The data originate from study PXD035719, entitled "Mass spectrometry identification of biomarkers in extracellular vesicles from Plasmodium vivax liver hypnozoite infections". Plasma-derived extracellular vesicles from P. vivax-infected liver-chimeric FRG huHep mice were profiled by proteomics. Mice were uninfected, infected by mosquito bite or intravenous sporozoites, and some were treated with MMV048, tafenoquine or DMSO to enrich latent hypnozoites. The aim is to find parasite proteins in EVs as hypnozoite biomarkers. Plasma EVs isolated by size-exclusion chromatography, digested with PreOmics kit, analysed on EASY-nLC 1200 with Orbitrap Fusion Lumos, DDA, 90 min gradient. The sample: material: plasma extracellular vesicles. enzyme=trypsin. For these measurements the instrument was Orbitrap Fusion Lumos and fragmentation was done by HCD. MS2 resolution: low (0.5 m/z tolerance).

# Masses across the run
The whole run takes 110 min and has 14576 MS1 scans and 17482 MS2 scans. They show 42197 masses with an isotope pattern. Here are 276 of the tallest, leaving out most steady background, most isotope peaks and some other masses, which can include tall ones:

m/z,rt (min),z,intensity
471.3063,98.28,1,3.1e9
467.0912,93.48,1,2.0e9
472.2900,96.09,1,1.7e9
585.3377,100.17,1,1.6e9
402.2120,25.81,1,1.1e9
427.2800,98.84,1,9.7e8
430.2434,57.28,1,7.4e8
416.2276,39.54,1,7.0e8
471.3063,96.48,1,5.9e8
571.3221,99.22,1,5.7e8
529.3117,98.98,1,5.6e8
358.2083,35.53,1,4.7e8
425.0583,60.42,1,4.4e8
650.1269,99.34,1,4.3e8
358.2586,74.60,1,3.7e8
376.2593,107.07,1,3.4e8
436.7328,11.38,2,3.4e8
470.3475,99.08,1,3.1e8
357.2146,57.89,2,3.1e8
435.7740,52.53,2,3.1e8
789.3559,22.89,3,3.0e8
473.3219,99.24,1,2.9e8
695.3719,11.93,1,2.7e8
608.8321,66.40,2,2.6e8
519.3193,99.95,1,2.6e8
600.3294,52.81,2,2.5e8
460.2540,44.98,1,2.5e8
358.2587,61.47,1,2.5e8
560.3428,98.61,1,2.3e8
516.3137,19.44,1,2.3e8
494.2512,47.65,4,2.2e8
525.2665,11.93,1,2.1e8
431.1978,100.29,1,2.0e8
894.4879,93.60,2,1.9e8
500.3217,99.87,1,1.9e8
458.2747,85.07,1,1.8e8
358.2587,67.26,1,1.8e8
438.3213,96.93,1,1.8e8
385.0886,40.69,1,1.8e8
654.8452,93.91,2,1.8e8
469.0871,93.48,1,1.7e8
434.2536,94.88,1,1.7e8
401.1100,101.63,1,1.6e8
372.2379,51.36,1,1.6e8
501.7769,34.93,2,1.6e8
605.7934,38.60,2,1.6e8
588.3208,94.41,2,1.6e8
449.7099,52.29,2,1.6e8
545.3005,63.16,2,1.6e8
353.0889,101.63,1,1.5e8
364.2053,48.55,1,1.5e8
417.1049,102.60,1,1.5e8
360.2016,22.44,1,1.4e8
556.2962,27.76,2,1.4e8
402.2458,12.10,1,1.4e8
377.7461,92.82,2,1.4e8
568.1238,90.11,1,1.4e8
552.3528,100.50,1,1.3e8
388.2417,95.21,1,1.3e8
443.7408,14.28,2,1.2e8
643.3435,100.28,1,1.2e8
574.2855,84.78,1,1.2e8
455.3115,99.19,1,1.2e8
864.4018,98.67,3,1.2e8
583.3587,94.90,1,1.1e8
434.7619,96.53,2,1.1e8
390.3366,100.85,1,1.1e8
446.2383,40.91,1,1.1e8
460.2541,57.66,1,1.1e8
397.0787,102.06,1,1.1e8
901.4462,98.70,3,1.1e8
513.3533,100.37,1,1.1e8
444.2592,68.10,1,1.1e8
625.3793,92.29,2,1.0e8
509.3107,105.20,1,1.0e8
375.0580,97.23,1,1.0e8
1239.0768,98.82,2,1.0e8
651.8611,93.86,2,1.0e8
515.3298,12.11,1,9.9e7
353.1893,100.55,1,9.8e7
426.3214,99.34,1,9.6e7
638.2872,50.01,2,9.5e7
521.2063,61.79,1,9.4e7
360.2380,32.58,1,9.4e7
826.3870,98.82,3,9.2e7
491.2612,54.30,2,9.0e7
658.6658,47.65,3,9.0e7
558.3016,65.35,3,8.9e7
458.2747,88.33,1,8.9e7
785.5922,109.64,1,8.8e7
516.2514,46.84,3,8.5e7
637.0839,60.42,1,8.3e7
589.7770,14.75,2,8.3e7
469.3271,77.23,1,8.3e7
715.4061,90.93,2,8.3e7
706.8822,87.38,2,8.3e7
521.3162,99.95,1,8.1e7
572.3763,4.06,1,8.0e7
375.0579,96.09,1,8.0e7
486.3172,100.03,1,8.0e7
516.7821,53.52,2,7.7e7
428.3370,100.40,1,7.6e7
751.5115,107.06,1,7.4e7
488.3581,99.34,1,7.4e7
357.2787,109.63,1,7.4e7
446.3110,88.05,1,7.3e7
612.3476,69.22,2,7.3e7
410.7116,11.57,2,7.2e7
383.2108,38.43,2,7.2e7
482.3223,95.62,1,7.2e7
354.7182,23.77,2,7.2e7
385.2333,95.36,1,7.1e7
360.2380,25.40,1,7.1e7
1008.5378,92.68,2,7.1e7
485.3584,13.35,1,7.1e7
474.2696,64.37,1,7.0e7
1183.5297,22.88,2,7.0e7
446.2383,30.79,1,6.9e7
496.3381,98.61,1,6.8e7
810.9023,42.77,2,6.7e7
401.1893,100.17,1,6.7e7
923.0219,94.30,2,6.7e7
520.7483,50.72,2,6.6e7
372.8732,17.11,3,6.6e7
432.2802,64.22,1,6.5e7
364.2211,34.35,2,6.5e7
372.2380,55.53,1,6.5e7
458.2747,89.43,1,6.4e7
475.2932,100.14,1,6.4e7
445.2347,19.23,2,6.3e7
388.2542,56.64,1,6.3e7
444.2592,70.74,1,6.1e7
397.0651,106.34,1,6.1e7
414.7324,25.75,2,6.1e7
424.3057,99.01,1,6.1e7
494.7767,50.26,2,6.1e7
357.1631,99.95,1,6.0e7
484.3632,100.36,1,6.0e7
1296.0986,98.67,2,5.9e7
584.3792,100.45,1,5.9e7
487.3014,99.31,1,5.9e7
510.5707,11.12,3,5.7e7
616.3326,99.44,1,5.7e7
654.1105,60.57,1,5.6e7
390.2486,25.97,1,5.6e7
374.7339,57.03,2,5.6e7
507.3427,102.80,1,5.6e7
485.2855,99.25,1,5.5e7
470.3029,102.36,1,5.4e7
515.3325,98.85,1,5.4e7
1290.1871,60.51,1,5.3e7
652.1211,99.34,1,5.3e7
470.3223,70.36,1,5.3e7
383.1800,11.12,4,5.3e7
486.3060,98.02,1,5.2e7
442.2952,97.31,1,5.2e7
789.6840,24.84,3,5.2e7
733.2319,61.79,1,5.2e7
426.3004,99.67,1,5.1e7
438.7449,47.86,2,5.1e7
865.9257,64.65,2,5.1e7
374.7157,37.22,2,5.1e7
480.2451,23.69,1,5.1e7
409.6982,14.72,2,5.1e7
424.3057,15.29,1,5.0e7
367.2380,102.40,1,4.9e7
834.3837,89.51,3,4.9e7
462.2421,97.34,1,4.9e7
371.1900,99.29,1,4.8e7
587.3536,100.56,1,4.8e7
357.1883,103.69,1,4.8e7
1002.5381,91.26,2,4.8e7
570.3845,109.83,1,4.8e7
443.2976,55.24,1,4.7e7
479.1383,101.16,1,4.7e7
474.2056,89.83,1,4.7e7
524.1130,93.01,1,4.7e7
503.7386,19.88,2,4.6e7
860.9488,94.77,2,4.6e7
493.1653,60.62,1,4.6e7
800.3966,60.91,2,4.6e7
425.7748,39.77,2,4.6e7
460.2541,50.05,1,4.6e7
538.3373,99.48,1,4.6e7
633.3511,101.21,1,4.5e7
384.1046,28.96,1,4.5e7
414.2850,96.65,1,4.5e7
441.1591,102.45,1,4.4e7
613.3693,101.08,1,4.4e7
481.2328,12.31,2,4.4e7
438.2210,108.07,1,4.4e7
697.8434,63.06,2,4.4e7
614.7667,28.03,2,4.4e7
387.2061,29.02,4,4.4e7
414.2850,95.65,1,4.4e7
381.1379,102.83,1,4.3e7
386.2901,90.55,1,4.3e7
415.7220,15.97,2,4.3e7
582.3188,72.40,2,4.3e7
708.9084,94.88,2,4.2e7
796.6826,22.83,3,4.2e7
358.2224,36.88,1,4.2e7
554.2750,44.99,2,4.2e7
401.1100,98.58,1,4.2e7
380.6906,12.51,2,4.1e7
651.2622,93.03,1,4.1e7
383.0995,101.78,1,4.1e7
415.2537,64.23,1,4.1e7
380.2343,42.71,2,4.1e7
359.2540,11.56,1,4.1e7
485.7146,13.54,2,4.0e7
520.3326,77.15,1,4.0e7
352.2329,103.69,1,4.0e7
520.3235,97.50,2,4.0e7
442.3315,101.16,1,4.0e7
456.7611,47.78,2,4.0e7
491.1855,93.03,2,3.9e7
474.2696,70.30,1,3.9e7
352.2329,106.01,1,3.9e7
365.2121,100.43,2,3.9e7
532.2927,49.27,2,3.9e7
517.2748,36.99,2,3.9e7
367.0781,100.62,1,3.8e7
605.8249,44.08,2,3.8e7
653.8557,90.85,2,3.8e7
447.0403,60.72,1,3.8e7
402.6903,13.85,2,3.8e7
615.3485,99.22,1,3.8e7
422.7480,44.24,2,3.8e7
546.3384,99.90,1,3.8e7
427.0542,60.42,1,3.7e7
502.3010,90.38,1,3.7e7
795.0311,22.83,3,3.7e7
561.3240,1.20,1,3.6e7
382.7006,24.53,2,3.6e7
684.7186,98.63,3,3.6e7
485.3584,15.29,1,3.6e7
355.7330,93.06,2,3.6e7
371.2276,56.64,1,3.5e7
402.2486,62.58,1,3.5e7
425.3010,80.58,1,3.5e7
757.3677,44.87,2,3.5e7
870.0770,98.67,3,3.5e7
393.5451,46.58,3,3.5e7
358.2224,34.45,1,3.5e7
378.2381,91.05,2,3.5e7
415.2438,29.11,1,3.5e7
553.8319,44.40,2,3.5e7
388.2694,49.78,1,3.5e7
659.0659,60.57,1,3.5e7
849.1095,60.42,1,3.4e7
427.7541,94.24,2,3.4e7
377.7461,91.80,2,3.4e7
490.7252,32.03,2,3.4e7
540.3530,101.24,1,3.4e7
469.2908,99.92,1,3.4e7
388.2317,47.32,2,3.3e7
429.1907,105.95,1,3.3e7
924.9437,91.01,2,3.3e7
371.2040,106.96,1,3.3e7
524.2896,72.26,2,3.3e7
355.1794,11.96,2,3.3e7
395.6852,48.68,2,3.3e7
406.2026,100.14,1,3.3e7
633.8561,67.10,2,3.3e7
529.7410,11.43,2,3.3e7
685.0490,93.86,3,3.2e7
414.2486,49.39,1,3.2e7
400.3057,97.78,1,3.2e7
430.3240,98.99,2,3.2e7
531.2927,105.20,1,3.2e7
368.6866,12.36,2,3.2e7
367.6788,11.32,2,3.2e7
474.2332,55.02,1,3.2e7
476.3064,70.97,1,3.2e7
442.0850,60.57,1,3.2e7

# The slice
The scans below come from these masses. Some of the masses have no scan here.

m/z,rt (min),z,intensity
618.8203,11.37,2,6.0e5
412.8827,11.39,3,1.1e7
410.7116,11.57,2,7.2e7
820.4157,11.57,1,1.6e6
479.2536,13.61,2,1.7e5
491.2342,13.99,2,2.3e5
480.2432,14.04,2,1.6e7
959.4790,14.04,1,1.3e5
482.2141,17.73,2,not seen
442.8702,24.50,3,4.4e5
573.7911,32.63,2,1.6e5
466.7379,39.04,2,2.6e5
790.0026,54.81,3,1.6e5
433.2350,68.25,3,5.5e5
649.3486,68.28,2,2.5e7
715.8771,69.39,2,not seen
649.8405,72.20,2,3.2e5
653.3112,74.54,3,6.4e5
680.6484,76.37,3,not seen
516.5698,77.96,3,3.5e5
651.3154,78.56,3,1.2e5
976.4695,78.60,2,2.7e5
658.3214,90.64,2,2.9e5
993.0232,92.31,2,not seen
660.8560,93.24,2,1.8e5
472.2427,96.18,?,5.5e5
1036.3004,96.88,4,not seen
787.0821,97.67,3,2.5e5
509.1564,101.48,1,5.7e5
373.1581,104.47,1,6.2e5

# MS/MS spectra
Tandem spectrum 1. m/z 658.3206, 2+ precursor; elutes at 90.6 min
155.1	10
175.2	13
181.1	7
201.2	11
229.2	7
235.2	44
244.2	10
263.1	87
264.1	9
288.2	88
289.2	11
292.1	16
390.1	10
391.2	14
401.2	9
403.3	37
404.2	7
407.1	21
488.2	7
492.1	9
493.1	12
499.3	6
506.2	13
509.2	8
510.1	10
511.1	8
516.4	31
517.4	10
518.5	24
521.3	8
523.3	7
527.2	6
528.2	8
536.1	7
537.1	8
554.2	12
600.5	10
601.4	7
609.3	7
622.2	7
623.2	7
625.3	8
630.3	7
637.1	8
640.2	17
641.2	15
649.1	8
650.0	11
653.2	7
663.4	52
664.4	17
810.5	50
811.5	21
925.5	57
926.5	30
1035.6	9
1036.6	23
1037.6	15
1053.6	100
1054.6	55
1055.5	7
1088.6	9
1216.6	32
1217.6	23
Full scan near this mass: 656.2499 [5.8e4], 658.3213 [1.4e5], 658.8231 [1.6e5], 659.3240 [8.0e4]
Fragment annotation: 175.2 -> y(1); 288.2 -> y(2); 403.3 -> y(3); 516.4 -> y(4); 663.4 -> y(5); 810.5 -> y(6); 925.5 -> y(7); 1053.6 -> y(8); 527.2 -> y(8)^2; 1216.6 -> y(9); 263.1 -> b(2); 391.2 -> b(3); 506.2 -> b(4); 653.2 -> b(5); 499.3 -> y(4)-NH3; 1035.6 -> y(8)-H2O; 1036.6 -> y(8)-NH3; 518.5 -> y(8)-H2O^2; 488.2 -> b(4)-H2O; 235.2 -> a(2); 625.3 -> a(5); 404.2 -> y(3) 13C; 517.4 -> y(4) 13C; 664.4 -> y(5) 13C; 811.5 -> y(6) 13C; 926.5 -> y(7) 13C; 1037.6 -> y(8)-NH3 13C; 1054.6 -> y(8) 13C; 1217.6 -> y(9) 13C
Peptide call: VM(diox)QDFFIDLR, 90%

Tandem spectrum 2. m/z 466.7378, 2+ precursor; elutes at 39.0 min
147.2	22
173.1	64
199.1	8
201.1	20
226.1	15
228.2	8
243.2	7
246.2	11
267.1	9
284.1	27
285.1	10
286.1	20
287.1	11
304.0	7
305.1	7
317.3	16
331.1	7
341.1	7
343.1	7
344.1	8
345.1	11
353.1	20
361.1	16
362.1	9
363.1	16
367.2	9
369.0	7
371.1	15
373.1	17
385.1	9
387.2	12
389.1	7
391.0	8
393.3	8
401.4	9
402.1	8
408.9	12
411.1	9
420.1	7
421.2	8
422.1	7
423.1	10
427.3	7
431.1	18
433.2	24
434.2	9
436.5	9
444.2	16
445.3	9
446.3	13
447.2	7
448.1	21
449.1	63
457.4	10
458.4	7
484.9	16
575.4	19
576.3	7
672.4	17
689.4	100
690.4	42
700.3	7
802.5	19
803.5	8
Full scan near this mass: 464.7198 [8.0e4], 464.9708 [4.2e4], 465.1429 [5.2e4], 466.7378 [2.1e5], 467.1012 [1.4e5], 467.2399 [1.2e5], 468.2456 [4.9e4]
Fragment annotation: 147.2 -> y(1); 173.1 -> b(2); 317.3 -> b(4); 431.1 -> b(5)
Peptide call: GDSGNELLK, 40%; or EKEPSTNK, 20%
The evidence is split between these peptides.

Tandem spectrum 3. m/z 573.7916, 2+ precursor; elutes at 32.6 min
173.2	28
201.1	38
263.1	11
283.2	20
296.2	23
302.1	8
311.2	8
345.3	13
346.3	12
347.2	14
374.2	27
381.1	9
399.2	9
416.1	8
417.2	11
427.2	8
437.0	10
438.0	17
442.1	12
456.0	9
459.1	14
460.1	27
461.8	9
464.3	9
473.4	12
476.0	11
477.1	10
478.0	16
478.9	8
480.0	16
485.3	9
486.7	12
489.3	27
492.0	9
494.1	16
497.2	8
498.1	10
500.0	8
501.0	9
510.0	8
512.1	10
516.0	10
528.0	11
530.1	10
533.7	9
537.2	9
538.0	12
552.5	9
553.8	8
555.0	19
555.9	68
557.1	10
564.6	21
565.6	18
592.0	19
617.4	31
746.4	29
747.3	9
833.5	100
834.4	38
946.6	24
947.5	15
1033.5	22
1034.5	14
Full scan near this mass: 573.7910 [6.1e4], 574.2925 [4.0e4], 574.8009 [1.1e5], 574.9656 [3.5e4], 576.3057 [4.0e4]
Fragment annotation: 374.2 -> y(3); 489.3 -> y(4); 617.4 -> y(5); 746.4 -> y(6); 833.5 -> y(7); 417.2 -> y(7)^2; 946.6 -> y(8); 1033.5 -> y(9); 201.1 -> b(2); 296.2 -> b(3)-H2O; 173.2 -> a(2); 747.3 -> y(6) 13C; 834.4 -> y(7) 13C; 947.5 -> y(8) 13C; 1034.5 -> y(9) 13C
Peptide call: LSISEQN(deam)AQR, 90%; or LSISEQNAQ(deam)R, 5%
Too few site-determining ions to place the modification firmly.

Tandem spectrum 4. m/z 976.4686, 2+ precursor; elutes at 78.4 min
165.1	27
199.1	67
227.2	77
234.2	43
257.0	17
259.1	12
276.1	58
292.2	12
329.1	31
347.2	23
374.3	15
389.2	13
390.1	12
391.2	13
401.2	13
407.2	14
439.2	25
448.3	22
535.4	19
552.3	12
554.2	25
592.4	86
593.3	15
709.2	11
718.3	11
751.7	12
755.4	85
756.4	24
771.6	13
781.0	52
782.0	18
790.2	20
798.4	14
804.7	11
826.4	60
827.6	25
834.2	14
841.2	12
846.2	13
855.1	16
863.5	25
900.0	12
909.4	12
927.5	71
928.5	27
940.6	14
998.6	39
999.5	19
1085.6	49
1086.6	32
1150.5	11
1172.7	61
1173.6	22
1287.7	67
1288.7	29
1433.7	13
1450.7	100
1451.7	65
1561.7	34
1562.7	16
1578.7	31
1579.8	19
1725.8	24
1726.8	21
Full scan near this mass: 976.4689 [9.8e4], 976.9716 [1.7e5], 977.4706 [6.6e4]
Fragment annotation: 234.2 -> y(2); 347.2 -> y(3); 448.3 -> y(4); 535.4 -> y(5); 592.4 -> y(6); 755.4 -> y(7); 826.4 -> y(8); 927.5 -> y(9); 998.6 -> y(10); 1085.6 -> y(11); 1172.7 -> y(12); 1287.7 -> y(13); 1450.7 -> y(14); 1578.7 -> y(15); 790.2 -> y(15)^2; 1725.8 -> y(16); 863.5 -> y(16)^2; 227.2 -> b(2); 374.3 -> b(3); 909.4 -> y(9)-H2O; 1433.7 -> y(14)-NH3; 1561.7 -> y(15)-NH3; 781.0 -> y(15)-H2O^2; 199.1 -> a(2); 593.3 -> y(6) 13C; 756.4 -> y(7) 13C; 827.6 -> y(8) 13C; 928.5 -> y(9) 13C; 999.5 -> y(10) 13C; 1086.6 -> y(11) 13C; 1173.6 -> y(12) 13C; 1288.7 -> y(13) 13C; 1451.7 -> y(14) 13C; 1562.7 -> y(15)-NH3 13C; 1579.8 -> y(15) 13C; 1726.8 -> y(16) 13C
Peptide call: LLFQM(diox)DSSATAYGSTISK, 90%

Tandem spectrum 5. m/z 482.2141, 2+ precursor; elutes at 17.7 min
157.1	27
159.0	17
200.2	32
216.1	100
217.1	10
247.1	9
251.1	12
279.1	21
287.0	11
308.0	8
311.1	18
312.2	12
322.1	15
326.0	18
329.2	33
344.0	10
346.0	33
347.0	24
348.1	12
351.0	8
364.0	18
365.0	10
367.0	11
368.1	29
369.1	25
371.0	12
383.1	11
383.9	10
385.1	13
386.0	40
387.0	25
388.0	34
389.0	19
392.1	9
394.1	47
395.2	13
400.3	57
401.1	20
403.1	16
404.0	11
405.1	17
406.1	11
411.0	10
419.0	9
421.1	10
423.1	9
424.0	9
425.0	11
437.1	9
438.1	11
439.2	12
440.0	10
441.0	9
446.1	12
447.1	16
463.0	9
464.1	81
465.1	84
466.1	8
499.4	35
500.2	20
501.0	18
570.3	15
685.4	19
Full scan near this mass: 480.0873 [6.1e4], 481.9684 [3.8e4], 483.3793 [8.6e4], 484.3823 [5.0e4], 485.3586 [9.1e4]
Fragment annotation: 329.2 -> y(3); 400.3 -> y(4); 499.4 -> y(5); 570.3 -> y(6); 685.4 -> y(7); 279.1 -> b(2); 394.1 -> b(3); 465.1 -> b(4); 251.1 -> a(2); 395.2 -> b(3) 13C; 401.1 -> y(4) 13C; 466.1 -> b(4) 13C
Peptide call: M(diox)DDAVAPGR, 85%

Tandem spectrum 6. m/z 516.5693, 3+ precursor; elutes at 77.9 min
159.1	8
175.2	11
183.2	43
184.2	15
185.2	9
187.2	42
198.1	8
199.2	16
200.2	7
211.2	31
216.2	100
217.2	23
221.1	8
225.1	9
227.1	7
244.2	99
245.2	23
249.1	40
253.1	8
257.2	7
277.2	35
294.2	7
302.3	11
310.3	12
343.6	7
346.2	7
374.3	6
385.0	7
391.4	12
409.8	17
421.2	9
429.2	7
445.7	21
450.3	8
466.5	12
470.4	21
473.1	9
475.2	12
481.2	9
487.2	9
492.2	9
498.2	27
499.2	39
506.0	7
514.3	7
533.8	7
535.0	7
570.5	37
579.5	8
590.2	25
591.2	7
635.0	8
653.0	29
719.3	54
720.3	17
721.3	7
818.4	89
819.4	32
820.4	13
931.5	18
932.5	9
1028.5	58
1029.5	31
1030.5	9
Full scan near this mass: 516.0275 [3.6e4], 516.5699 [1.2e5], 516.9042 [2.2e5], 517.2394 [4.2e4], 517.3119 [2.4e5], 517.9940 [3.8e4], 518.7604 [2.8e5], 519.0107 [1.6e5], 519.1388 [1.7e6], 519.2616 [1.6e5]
Fragment annotation: 175.2 -> y(1); 475.2 -> y(3); 590.2 -> y(4); 719.3 -> y(5); 818.4 -> y(6); 409.8 -> y(6)^2; 931.5 -> y(7); 466.5 -> y(7)^2; 1028.5 -> y(8); 343.6 -> y(8)^3; 579.5 -> y(9)^2; 653.0 -> y(10)^2; 244.2 -> b(2); 294.2 -> y(2)-H2O; 227.1 -> b(2)-NH3; 216.2 -> a(2); 159.1 -> imm. W; 591.2 -> y(4) 13C; 720.3 -> y(5) 13C; 819.4 -> y(6) 13C; 932.5 -> y(7) 13C; 1029.5 -> y(8) 13C
Peptide call: GWFEPIVEDM(diox)HR, 90%

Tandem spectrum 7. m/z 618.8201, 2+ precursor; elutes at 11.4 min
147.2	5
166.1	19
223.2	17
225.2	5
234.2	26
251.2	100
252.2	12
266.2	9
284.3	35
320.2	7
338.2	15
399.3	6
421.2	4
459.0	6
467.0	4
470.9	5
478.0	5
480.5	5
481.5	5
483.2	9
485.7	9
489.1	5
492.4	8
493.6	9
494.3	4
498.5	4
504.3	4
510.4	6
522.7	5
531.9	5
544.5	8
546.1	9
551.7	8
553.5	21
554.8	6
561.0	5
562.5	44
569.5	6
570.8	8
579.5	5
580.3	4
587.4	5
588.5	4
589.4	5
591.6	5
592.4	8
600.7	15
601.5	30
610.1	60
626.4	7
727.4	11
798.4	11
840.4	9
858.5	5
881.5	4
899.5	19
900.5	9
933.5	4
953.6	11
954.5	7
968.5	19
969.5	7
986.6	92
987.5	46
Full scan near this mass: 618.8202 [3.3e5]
Fragment annotation: 147.2 -> y(1); 284.3 -> y(2); 399.3 -> y(3); 569.5 -> y(5); 626.4 -> y(6); 727.4 -> y(7); 798.4 -> y(8); 899.5 -> y(9); 986.6 -> y(10); 562.5 -> y(11)^2; 251.2 -> b(2); 338.2 -> b(3); 510.4 -> b(5); 953.6 -> b(10); 546.1 -> b(11)^2; 266.2 -> y(2)-H2O; 881.5 -> y(9)-H2O; 968.5 -> y(10)-H2O; 553.5 -> y(11)-H2O^2; 234.2 -> b(2)-NH3; 320.2 -> b(3)-H2O; 421.2 -> b(4)-H2O; 492.4 -> b(5)-H2O; 223.2 -> a(2); 610.1 -> precursor-H2O^2; 900.5 -> y(9) 13C; 954.5 -> b(10) 13C; 987.5 -> y(10) 13C
Peptide call: LHSTATGGIDHK, 99%

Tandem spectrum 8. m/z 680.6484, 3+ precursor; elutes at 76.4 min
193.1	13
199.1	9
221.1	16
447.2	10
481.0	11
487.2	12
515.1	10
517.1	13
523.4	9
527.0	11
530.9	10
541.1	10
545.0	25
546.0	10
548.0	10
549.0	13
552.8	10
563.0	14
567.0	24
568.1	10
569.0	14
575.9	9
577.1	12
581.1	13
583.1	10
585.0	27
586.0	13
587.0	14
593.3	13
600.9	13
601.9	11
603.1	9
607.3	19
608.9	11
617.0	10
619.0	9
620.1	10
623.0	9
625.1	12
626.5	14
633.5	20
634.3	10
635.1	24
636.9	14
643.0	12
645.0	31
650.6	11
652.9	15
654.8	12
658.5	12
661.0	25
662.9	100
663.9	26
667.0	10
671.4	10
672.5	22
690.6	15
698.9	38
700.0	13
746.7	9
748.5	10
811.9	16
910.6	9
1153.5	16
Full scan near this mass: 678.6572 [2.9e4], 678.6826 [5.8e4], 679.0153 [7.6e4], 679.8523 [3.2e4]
Fragment annotation: 447.2 -> y(4); 633.5 -> y(5); 748.5 -> y(6); 1153.5 -> y(9); 690.6 -> y(11)^2; 910.6 -> y(15)^2; 221.1 -> b(2); 193.1 -> a(2); 634.3 -> y(5) 13C
Peptide call: M(diox)GPTELLIEM(ox)EDWKGDK, 40%

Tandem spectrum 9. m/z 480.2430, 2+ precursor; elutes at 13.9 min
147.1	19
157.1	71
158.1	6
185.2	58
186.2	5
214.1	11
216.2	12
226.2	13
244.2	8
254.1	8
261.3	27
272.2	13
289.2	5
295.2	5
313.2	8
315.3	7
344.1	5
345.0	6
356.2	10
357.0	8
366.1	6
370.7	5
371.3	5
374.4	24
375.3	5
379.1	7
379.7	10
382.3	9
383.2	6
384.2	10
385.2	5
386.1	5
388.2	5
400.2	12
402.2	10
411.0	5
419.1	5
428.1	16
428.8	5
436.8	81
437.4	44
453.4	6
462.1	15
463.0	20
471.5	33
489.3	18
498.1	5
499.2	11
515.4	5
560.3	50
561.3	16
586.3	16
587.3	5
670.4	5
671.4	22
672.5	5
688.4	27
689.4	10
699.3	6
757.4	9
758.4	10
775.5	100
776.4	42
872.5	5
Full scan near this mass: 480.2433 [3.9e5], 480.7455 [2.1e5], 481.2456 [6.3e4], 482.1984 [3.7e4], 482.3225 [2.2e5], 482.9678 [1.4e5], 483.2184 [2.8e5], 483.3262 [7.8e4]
Fragment annotation: 147.1 -> y(1); 261.3 -> y(2); 374.4 -> y(3); 489.3 -> y(4); 560.3 -> y(5); 688.4 -> y(6); 775.5 -> y(7); 388.2 -> y(7)^2; 872.5 -> y(8); 436.8 -> y(8)^2; 185.2 -> b(2); 272.2 -> b(3); 400.2 -> b(4); 586.3 -> b(6); 699.3 -> b(7); 356.2 -> y(3)-H2O; 670.4 -> y(6)-H2O; 757.4 -> y(7)-H2O; 758.4 -> y(7)-NH3; 254.1 -> b(3)-H2O; 382.3 -> b(4)-H2O; 453.4 -> b(5)-H2O; 157.1 -> a(2); 244.2 -> a(3) or y(2)-NH3; 671.4 -> y(6)-NH3 or a(7); 471.5 -> precursor-H2O^2; 375.3 -> y(3) 13C; 561.3 -> y(5) 13C; 587.3 -> b(6) 13C; 689.4 -> y(6) 13C; 776.4 -> y(7) 13C
Peptide call: SPSQADINK, 99%

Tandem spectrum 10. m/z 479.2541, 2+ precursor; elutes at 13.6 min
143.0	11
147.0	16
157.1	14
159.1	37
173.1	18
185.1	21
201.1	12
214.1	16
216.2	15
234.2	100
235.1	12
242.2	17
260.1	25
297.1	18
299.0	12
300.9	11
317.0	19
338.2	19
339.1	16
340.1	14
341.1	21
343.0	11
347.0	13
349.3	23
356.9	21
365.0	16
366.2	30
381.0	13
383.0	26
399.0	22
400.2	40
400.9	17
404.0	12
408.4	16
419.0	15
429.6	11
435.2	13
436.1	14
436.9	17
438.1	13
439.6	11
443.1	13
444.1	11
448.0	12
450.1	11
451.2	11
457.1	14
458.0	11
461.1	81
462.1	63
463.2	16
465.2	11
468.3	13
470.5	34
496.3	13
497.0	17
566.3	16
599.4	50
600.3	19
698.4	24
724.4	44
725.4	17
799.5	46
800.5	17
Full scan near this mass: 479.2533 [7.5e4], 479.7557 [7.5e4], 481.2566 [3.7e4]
Fragment annotation: 147.0 -> y(1); 234.2 -> y(2); 349.3 -> y(3); 599.4 -> y(5); 698.4 -> y(6); 799.5 -> y(7); 400.2 -> y(7)^2; 159.1 -> b(2); 260.1 -> b(3); 496.3 -> b(5); 724.4 -> b(7); 242.2 -> b(3)-H2O; 470.5 -> precursor-H2O^2; 600.3 -> y(5) 13C; 725.4 -> b(7) 13C; 800.5 -> y(7) 13C
Peptide call: SATVHLDSK, 99%

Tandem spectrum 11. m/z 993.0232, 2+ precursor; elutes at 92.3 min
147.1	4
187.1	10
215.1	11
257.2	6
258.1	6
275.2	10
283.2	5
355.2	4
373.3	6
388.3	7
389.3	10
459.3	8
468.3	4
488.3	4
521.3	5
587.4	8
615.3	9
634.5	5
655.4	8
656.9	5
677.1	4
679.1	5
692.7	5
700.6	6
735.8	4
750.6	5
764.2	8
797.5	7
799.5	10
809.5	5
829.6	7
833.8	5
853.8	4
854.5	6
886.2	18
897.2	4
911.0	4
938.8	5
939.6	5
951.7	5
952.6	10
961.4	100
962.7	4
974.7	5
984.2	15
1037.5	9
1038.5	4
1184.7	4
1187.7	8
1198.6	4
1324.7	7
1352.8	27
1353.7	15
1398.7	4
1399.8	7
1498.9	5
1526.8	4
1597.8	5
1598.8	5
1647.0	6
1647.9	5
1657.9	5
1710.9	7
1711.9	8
Fragment annotation: 147.1 -> y(1); 275.2 -> y(2); 388.3 -> y(3); 459.3 -> y(4); 587.4 -> y(5); 700.6 -> y(6); 1037.5 -> y(9); 1184.7 -> y(10); 1352.8 -> y(12); 677.1 -> y(12)^2; 750.6 -> y(13)^2; 1657.9 -> y(15); 829.6 -> y(15)^2; 886.2 -> y(16)^2; 215.1 -> b(2); 1198.6 -> b(11); 1398.7 -> b(13); 1526.8 -> b(14); 1597.8 -> b(15); 1710.9 -> b(16); 257.2 -> y(2)-H2O; 258.1 -> y(2)-NH3; 468.3 -> b(5)-H2O; 615.3 -> b(6)-H2O; 187.1 -> a(2); 984.2 -> precursor-H2O^2; 1038.5 -> y(9) 13C; 1353.7 -> y(12) 13C; 1598.8 -> b(15) 13C; 1711.9 -> b(16) 13C
Peptide call: TILGTM(ox)PAFEVSLQALQK with a sodium ion in place of a proton (+21.982 Da) (unlocalised), 90%

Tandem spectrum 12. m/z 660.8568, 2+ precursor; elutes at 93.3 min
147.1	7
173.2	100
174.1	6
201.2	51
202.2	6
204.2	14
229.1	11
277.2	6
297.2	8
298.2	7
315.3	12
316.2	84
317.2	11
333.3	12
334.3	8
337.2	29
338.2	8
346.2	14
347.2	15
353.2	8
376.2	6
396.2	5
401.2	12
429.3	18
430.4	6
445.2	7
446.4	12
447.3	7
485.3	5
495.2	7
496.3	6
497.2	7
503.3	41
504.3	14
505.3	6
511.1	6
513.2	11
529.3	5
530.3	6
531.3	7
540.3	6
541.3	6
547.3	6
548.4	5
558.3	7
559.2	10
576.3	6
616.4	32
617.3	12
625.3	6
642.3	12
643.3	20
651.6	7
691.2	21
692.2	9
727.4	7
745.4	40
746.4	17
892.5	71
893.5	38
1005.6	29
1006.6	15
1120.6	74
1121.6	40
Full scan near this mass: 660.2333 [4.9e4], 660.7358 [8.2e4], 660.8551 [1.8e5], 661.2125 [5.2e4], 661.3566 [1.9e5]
Fragment annotation: 147.1 -> y(1); 204.2 -> y(2); 333.3 -> y(3); 446.4 -> y(4); 503.3 -> y(5); 616.4 -> y(6); 745.4 -> y(7); 892.5 -> y(8); 1005.6 -> y(9); 1120.6 -> y(10); 201.2 -> b(2); 316.2 -> b(3); 429.3 -> b(4); 576.3 -> b(5); 315.3 -> y(3)-H2O; 485.3 -> y(5)-H2O; 727.4 -> y(7)-H2O; 558.3 -> b(5)-H2O; 173.2 -> a(2); 401.2 -> a(4); 430.4 -> b(4) 13C; 504.3 -> y(5) 13C; 617.3 -> y(6) 13C; 746.4 -> y(7) 13C; 893.5 -> y(8) 13C; 1006.6 -> y(9) 13C; 1121.6 -> y(10) 13C
Peptide call: SLDLFEIGLEGK, 99%

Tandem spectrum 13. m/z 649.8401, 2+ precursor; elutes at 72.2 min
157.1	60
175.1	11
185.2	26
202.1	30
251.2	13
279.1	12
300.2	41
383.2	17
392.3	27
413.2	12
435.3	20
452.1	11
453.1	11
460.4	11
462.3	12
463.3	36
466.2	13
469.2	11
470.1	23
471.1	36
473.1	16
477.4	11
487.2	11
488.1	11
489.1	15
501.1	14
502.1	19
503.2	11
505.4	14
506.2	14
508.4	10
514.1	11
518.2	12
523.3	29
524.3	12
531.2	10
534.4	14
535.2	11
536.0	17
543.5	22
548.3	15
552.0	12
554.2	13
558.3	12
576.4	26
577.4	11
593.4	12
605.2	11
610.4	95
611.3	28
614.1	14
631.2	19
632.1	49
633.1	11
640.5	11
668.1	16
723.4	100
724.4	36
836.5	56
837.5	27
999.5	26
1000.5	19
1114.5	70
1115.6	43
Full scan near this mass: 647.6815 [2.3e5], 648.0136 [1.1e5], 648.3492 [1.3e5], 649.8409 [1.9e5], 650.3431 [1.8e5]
Fragment annotation: 175.1 -> y(1); 466.2 -> y(3); 523.3 -> y(4); 610.4 -> y(5); 723.4 -> y(6); 836.5 -> y(7); 999.5 -> y(8); 1114.5 -> y(9); 185.2 -> b(2); 300.2 -> b(3); 463.3 -> b(4); 576.4 -> b(5); 505.4 -> y(4)-H2O; 558.3 -> b(5)-H2O; 435.3 -> a(4); 157.1 -> a(2) or y(1)-H2O; 524.3 -> y(4) 13C; 577.4 -> b(5) 13C; 611.3 -> y(5) 13C; 724.4 -> y(6) 13C; 837.5 -> y(7) 13C; 1000.5 -> y(8) 13C; 1115.6 -> y(9) 13C
Peptide call: AIN(deam)YLISGYQR, 99%

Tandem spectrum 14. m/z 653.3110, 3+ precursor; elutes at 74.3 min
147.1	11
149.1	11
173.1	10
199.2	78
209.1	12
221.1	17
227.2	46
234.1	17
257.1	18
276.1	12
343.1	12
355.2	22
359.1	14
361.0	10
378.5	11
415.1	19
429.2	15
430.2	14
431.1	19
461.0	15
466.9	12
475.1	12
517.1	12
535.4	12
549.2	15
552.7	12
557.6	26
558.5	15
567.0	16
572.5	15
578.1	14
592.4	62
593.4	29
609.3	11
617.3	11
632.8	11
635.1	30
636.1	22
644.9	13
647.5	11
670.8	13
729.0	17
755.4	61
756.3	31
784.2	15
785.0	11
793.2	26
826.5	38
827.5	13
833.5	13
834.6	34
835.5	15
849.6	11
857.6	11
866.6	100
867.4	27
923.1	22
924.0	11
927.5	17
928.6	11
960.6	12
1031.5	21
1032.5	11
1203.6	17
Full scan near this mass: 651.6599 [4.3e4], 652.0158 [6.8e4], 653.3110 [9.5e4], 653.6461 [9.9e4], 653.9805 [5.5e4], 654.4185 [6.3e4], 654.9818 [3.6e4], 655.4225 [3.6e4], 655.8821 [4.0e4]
Against scan 4, the neutral mass is about 5.99 Da heavier. Recurring here: that scan's b(2), y(2), y(5), y(6), y(7), y(8) and y(9). Moved by the same mass, divided by the ion's charge: that scan's y(15)^2 to 793.2, y(16)^2 to 866.6.
Fragment annotation: 147.1 -> y(1); 234.1 -> y(2); 535.4 -> y(5); 592.4 -> y(6); 755.4 -> y(7); 378.5 -> y(7)^2; 826.5 -> y(8); 927.5 -> y(9); 729.0 -> y(14)^2; 793.2 -> y(15)^2; 866.6 -> y(16)^2; 923.1 -> y(17)^2; 227.2 -> b(2); 960.6 -> b(8); 1031.5 -> b(9); 567.0 -> b(10)^2; 1203.6 -> b(11); 857.6 -> y(16)-H2O^2; 199.2 -> a(2); 647.5 -> precursor-H2O^3; 593.4 -> y(6) 13C; 756.3 -> y(7) 13C; 827.5 -> y(8) 13C; 928.6 -> y(9) 13C; 1032.5 -> b(9) 13C
Peptide call: LLFQM(ox)DSSATAYGSTISK + a sodium ion in place of a proton (+21.982 Da) (site open), 90%

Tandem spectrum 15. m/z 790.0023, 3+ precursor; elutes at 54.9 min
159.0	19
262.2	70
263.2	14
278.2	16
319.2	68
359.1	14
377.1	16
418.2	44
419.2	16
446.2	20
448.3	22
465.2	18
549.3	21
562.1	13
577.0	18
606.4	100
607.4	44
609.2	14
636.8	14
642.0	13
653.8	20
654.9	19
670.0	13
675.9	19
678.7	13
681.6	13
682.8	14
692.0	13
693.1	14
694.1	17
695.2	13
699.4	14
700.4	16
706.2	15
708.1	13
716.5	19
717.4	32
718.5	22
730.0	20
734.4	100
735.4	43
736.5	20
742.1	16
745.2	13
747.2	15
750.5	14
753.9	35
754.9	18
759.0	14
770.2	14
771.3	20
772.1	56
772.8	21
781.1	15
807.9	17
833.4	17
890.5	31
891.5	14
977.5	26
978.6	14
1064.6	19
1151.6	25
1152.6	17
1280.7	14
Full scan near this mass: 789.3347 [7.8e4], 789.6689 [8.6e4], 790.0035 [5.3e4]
Fragment annotation: none
Peptide call: unknown

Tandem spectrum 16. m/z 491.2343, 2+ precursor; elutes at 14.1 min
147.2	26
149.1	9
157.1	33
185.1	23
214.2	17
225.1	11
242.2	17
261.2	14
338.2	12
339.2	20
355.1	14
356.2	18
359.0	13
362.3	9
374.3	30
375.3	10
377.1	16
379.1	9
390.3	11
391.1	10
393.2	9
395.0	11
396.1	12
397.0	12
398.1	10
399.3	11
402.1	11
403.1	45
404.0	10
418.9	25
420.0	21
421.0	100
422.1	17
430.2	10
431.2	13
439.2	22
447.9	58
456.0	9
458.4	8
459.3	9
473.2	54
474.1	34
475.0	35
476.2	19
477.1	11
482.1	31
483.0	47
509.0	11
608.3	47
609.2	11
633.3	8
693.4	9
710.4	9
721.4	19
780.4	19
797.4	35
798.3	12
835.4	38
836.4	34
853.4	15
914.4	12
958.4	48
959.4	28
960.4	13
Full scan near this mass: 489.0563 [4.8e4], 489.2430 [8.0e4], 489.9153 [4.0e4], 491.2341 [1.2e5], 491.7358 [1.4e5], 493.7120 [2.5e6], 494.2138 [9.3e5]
Against scan 9, this peptide measures about 21.98 Da heavier. Recurring here: scan 9's b(2), y(1), y(2) and y(3). Shifted by that mass, divided by the ion's charge: scan 9's b(6) to 608.3, b(7) to 721.4, y(6) to 710.4, y(7) to 797.4, y(7)^2 to 399.3.
Fragment annotation: 147.2 -> y(1); 261.2 -> y(2); 374.3 -> y(3); 710.4 -> y(6); 797.4 -> y(7); 399.3 -> y(7)^2; 447.9 -> y(8)^2; 185.1 -> b(2); 608.3 -> b(6); 721.4 -> b(7); 835.4 -> b(8); 780.4 -> y(7)-NH3; 157.1 -> a(2); 693.4 -> y(6)-NH3 or a(7); 482.1 -> precursor-H2O^2; 375.3 -> y(3) 13C; 609.2 -> b(6) 13C; 798.3 -> y(7) 13C
Peptide call: SPSQADINK, carrying a sodium ion in place of a proton (+21.982 Da) at an undetermined site, 90%

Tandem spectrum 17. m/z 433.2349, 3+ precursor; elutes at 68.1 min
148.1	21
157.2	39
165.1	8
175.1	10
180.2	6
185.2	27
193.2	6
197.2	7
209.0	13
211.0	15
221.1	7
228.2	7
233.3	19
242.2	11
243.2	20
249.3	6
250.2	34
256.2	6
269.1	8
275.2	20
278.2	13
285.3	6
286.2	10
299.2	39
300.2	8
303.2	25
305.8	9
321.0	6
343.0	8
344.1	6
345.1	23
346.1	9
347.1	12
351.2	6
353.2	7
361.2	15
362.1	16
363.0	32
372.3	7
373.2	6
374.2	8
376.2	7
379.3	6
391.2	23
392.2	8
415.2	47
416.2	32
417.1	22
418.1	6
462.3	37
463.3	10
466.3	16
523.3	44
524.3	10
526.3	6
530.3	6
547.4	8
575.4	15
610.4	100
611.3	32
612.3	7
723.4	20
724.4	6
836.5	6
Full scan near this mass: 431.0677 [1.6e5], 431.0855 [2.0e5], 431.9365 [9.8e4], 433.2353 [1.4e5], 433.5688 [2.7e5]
Against scan 13, this peptide measures about 0.98 Da lighter. Recurring here: that scan's b(2), y(1), y(3), y(4), y(5), y(6) and y(7).
Fragment annotation: 175.1 -> y(1); 303.2 -> y(2); 466.3 -> y(3); 523.3 -> y(4); 610.4 -> y(5); 305.8 -> y(5)^2; 723.4 -> y(6); 836.5 -> y(7); 185.2 -> b(2); 299.2 -> b(3); 462.3 -> b(4); 575.4 -> b(5); 345.1 -> b(6)^2; 285.3 -> y(2)-H2O; 286.2 -> y(2)-NH3; 379.3 -> b(7)-H2O^2; 157.2 -> a(2) or y(1)-H2O; 463.3 -> b(4) 13C; 524.3 -> y(4) 13C; 611.3 -> y(5) 13C; 724.4 -> y(6) 13C
Peptide call: AINYLISGYQR, 99%

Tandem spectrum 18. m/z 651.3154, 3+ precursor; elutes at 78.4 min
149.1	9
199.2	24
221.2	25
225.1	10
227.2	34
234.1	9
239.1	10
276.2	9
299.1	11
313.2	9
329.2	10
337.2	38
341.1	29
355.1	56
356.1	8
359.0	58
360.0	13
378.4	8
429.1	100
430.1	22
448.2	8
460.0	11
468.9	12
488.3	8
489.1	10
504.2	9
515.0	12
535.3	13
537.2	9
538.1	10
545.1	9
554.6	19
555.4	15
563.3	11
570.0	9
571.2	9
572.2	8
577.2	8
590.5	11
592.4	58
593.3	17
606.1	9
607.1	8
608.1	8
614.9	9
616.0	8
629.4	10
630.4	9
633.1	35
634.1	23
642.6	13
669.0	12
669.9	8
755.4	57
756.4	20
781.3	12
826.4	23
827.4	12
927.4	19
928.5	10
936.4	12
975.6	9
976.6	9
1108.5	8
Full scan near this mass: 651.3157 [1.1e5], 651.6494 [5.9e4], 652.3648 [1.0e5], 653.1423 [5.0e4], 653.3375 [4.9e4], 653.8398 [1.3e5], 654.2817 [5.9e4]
Fragment annotation: 234.1 -> y(2); 448.2 -> y(4); 535.3 -> y(5); 592.4 -> y(6); 755.4 -> y(7); 378.4 -> y(7)^2; 826.4 -> y(8); 927.4 -> y(9); 227.2 -> b(2); 329.2 -> y(3)-H2O; 936.4 -> b(8)-H2O; 504.2 -> b(9)-H2O^2; 1108.5 -> b(10)-H2O; 199.2 -> a(2); 593.3 -> y(6) 13C; 756.4 -> y(7) 13C; 827.4 -> y(8) 13C; 928.5 -> y(9) 13C
Peptide call: LLFQM(diox)DSSATAYGSTISK, 35%

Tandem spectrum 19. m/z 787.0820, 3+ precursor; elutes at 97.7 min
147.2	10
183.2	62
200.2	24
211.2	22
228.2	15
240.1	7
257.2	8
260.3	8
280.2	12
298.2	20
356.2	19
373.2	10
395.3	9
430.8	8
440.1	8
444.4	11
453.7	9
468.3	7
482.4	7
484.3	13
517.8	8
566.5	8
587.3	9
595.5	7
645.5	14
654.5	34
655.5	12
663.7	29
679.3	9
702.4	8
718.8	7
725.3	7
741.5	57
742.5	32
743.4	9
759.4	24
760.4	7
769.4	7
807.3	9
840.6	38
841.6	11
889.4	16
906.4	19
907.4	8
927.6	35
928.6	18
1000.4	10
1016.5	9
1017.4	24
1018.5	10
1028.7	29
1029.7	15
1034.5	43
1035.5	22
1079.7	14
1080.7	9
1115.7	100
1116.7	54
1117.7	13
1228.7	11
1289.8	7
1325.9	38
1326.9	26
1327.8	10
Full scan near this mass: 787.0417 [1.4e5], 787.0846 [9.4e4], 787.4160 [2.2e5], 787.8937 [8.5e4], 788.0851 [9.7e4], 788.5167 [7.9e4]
Fragment annotation: 147.2 -> y(1); 260.3 -> y(2); 373.2 -> y(3); 444.4 -> y(4); 654.5 -> y(6); 741.5 -> y(7); 840.6 -> y(8); 927.6 -> y(9); 1028.7 -> y(10); 1115.7 -> y(11); 1228.7 -> y(12); 1325.9 -> y(13); 663.7 -> y(13)^2; 228.2 -> b(2); 356.2 -> b(3); 484.3 -> b(4); 587.3 -> b(5); 702.4 -> b(6); 759.4 -> b(7); 906.4 -> b(8); 453.7 -> b(8)^2; 1034.5 -> b(9); 517.8 -> b(9)^2; 566.5 -> b(10)^2; 211.2 -> b(2)-NH3; 889.4 -> b(8)-NH3; 1016.5 -> b(9)-H2O; 1017.4 -> b(9)-NH3; 200.2 -> a(2); 655.5 -> y(6) 13C; 742.5 -> y(7) 13C; 841.6 -> y(8) 13C; 907.4 -> b(8) 13C; 928.6 -> y(9) 13C; 1018.5 -> b(9)-NH3 13C; 1029.7 -> y(10) 13C; 1035.5 -> b(9) 13C; 1116.7 -> y(11) 13C; 1326.9 -> y(13) 13C
Peptide call: NLQQCDGFQPISTSVSPLALIK, 99%

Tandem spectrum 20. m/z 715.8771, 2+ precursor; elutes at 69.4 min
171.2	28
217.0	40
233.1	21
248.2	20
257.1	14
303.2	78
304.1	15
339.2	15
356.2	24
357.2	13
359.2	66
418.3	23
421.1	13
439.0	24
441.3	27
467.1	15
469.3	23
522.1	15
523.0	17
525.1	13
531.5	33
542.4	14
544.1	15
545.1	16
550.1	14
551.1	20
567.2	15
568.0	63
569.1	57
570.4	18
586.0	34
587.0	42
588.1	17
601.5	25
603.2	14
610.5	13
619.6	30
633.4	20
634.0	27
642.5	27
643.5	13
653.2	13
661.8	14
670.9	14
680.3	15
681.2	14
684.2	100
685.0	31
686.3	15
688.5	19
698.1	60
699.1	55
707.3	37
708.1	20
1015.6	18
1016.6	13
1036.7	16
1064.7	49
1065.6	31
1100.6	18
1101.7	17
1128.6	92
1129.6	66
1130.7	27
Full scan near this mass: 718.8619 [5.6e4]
Fragment annotation: 303.2 -> y(2); 586.0 -> y(10)^2; 642.5 -> y(11)^2; 1015.6 -> b(9); 1128.6 -> b(10); 469.3 -> y(4)-H2O; 233.1 -> a(2); 707.3 -> precursor-H2O^2; 1016.6 -> b(9) 13C; 1129.6 -> b(10) 13C
Peptide call: M(ox)LETVRTPALHF, 98%

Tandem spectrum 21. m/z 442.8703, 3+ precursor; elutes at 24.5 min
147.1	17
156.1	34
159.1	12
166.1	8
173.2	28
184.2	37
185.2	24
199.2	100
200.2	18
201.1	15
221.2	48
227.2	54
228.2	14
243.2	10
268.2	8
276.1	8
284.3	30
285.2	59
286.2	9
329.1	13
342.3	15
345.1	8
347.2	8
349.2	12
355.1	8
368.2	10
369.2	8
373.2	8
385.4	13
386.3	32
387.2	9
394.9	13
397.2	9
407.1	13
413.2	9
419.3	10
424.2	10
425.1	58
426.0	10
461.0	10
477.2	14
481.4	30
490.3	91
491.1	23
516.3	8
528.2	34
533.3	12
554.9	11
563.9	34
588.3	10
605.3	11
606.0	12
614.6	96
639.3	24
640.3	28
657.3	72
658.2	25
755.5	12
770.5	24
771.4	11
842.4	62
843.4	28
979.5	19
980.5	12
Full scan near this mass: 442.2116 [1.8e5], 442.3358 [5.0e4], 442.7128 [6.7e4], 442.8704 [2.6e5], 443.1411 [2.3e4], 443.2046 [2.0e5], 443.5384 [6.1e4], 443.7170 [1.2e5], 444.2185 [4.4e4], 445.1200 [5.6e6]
Fragment annotation: 147.1 -> y(1); 276.1 -> y(2); 477.2 -> y(4); 640.3 -> y(5); 755.5 -> y(6); 842.4 -> y(7); 979.5 -> y(8); 490.3 -> y(8)^2; 563.9 -> y(9)^2; 614.6 -> y(10)^2; 243.2 -> b(4)^2; 373.2 -> y(3)-NH3; 173.2 -> a(2); 843.4 -> y(7) 13C; 980.5 -> y(8) 13C
Peptide call: VTFHSDYSNEK, 99%

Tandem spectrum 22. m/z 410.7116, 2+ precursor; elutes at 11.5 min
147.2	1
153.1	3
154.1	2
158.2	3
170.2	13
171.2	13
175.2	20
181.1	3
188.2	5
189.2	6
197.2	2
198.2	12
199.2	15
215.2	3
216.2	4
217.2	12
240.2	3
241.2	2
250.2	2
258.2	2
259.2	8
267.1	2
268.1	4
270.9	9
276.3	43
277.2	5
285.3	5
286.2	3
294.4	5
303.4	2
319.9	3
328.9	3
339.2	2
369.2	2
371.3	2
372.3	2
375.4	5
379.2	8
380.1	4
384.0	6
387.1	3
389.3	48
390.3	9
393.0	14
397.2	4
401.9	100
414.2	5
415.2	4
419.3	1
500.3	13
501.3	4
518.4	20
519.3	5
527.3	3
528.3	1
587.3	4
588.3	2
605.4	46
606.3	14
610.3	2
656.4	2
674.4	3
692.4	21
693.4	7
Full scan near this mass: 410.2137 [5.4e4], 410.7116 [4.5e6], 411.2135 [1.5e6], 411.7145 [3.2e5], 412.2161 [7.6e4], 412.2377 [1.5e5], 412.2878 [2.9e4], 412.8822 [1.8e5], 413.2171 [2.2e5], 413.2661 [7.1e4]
Fragment annotation: 175.2 -> y(1); 276.3 -> y(2); 389.3 -> y(3); 518.4 -> y(4); 605.4 -> y(5); 692.4 -> y(6); 216.2 -> b(2); 158.2 -> y(1)-NH3; 259.2 -> y(2)-NH3; 372.3 -> y(3)-NH3; 500.3 -> y(4)-H2O; 587.3 -> y(5)-H2O; 674.4 -> y(6)-H2O; 198.2 -> b(2)-H2O; 199.2 -> b(2)-NH3; 414.2 -> b(4)-H2O; 527.3 -> b(5)-H2O; 188.2 -> a(2); 401.9 -> precursor-H2O^2; 390.3 -> y(3) 13C; 519.3 -> y(4) 13C; 606.3 -> y(5) 13C; 693.4 -> y(6) 13C
Peptide call: QSSEITR, 95%

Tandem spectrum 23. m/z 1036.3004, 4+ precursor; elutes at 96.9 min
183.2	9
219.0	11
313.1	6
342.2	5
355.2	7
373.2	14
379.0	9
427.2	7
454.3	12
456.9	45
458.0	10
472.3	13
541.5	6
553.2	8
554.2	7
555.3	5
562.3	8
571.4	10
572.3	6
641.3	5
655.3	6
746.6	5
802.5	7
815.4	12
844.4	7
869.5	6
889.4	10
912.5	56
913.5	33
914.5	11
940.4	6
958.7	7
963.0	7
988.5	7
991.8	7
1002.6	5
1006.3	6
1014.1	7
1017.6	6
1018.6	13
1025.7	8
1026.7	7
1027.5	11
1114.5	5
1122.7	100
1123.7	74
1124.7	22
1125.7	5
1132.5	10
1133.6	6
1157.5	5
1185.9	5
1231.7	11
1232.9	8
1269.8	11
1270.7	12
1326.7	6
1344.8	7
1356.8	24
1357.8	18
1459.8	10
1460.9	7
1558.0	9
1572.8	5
Fragment annotation: 815.4 -> y(7); 912.5 -> y(8); 456.9 -> y(8)^2; 1025.7 -> y(9); 1122.7 -> y(10); 1269.8 -> y(11); 1356.8 -> y(12); 1006.3 -> y(19)^2; 472.3 -> b(5); 571.4 -> b(6); 802.5 -> b(9); 1132.5 -> b(12); 1231.7 -> b(13); 1344.8 -> b(14); 1459.8 -> b(15); 1572.8 -> b(16); 454.3 -> b(5)-H2O; 1114.5 -> b(12)-H2O; 1326.7 -> b(14)-H2O; 889.4 -> a(10); 913.5 -> y(8) 13C; 1123.7 -> y(10) 13C; 1133.6 -> b(12) 13C; 1232.9 -> b(13) 13C; 1357.8 -> y(12) 13C; 1460.9 -> b(15) 13C
Peptide call: VSATLVSGSDSQVLDIQQSTNGIGQVSISFPIPPTVTELR at M+1, 85%

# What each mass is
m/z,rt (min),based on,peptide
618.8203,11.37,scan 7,LHSTATGGIDHK
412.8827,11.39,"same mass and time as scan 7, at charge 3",LHSTATGGIDHK
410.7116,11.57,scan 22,QSSEITR
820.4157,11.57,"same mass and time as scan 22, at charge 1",QSSEITR
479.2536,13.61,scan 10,SATVHLDSK
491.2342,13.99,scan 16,SPSQADINK + a sodium ion in place of a proton (+21.982 Da) (site open)
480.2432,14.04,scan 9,SPSQADINK
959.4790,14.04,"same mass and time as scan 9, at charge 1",SPSQADINK
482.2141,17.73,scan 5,M(diox)DDAVAPGR
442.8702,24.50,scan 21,VTFHSDYSNEK
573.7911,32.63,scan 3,LSISEQN(deam)AQR (site uncertain)
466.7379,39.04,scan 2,GDSGNELLK (only a guess)
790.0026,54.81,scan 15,unknown
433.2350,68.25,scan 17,AINYLISGYQR
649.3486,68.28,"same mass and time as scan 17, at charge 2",AINYLISGYQR
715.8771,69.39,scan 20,M(ox)LETVRTPALHF
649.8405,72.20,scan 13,AIN(deam)YLISGYQR
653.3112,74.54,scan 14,"LLFQM(ox)DSSATAYGSTISK plus a sodium ion in place of a proton (+21.982 Da), site not determined"
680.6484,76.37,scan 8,M(diox)GPTELLIEM(ox)EDWKGDK (only a guess)
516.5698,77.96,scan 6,GWFEPIVEDM(diox)HR
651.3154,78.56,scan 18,LLFQM(diox)DSSATAYGSTISK (only a guess)
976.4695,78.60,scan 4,LLFQM(diox)DSSATAYGSTISK
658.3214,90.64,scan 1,VM(diox)QDFFIDLR
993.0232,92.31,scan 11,TILGTM(ox)PAFEVSLQALQK + a sodium ion in place of a proton (+21.982 Da) (site open)
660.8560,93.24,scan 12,SLDLFEIGLEGK
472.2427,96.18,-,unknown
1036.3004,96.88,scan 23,VSATLVSGSDSQVLDIQQSTNGIGQVSISFPIPPTVTELR at M+1
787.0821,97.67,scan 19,NLQQCDGFQPISTSVSPLALIK
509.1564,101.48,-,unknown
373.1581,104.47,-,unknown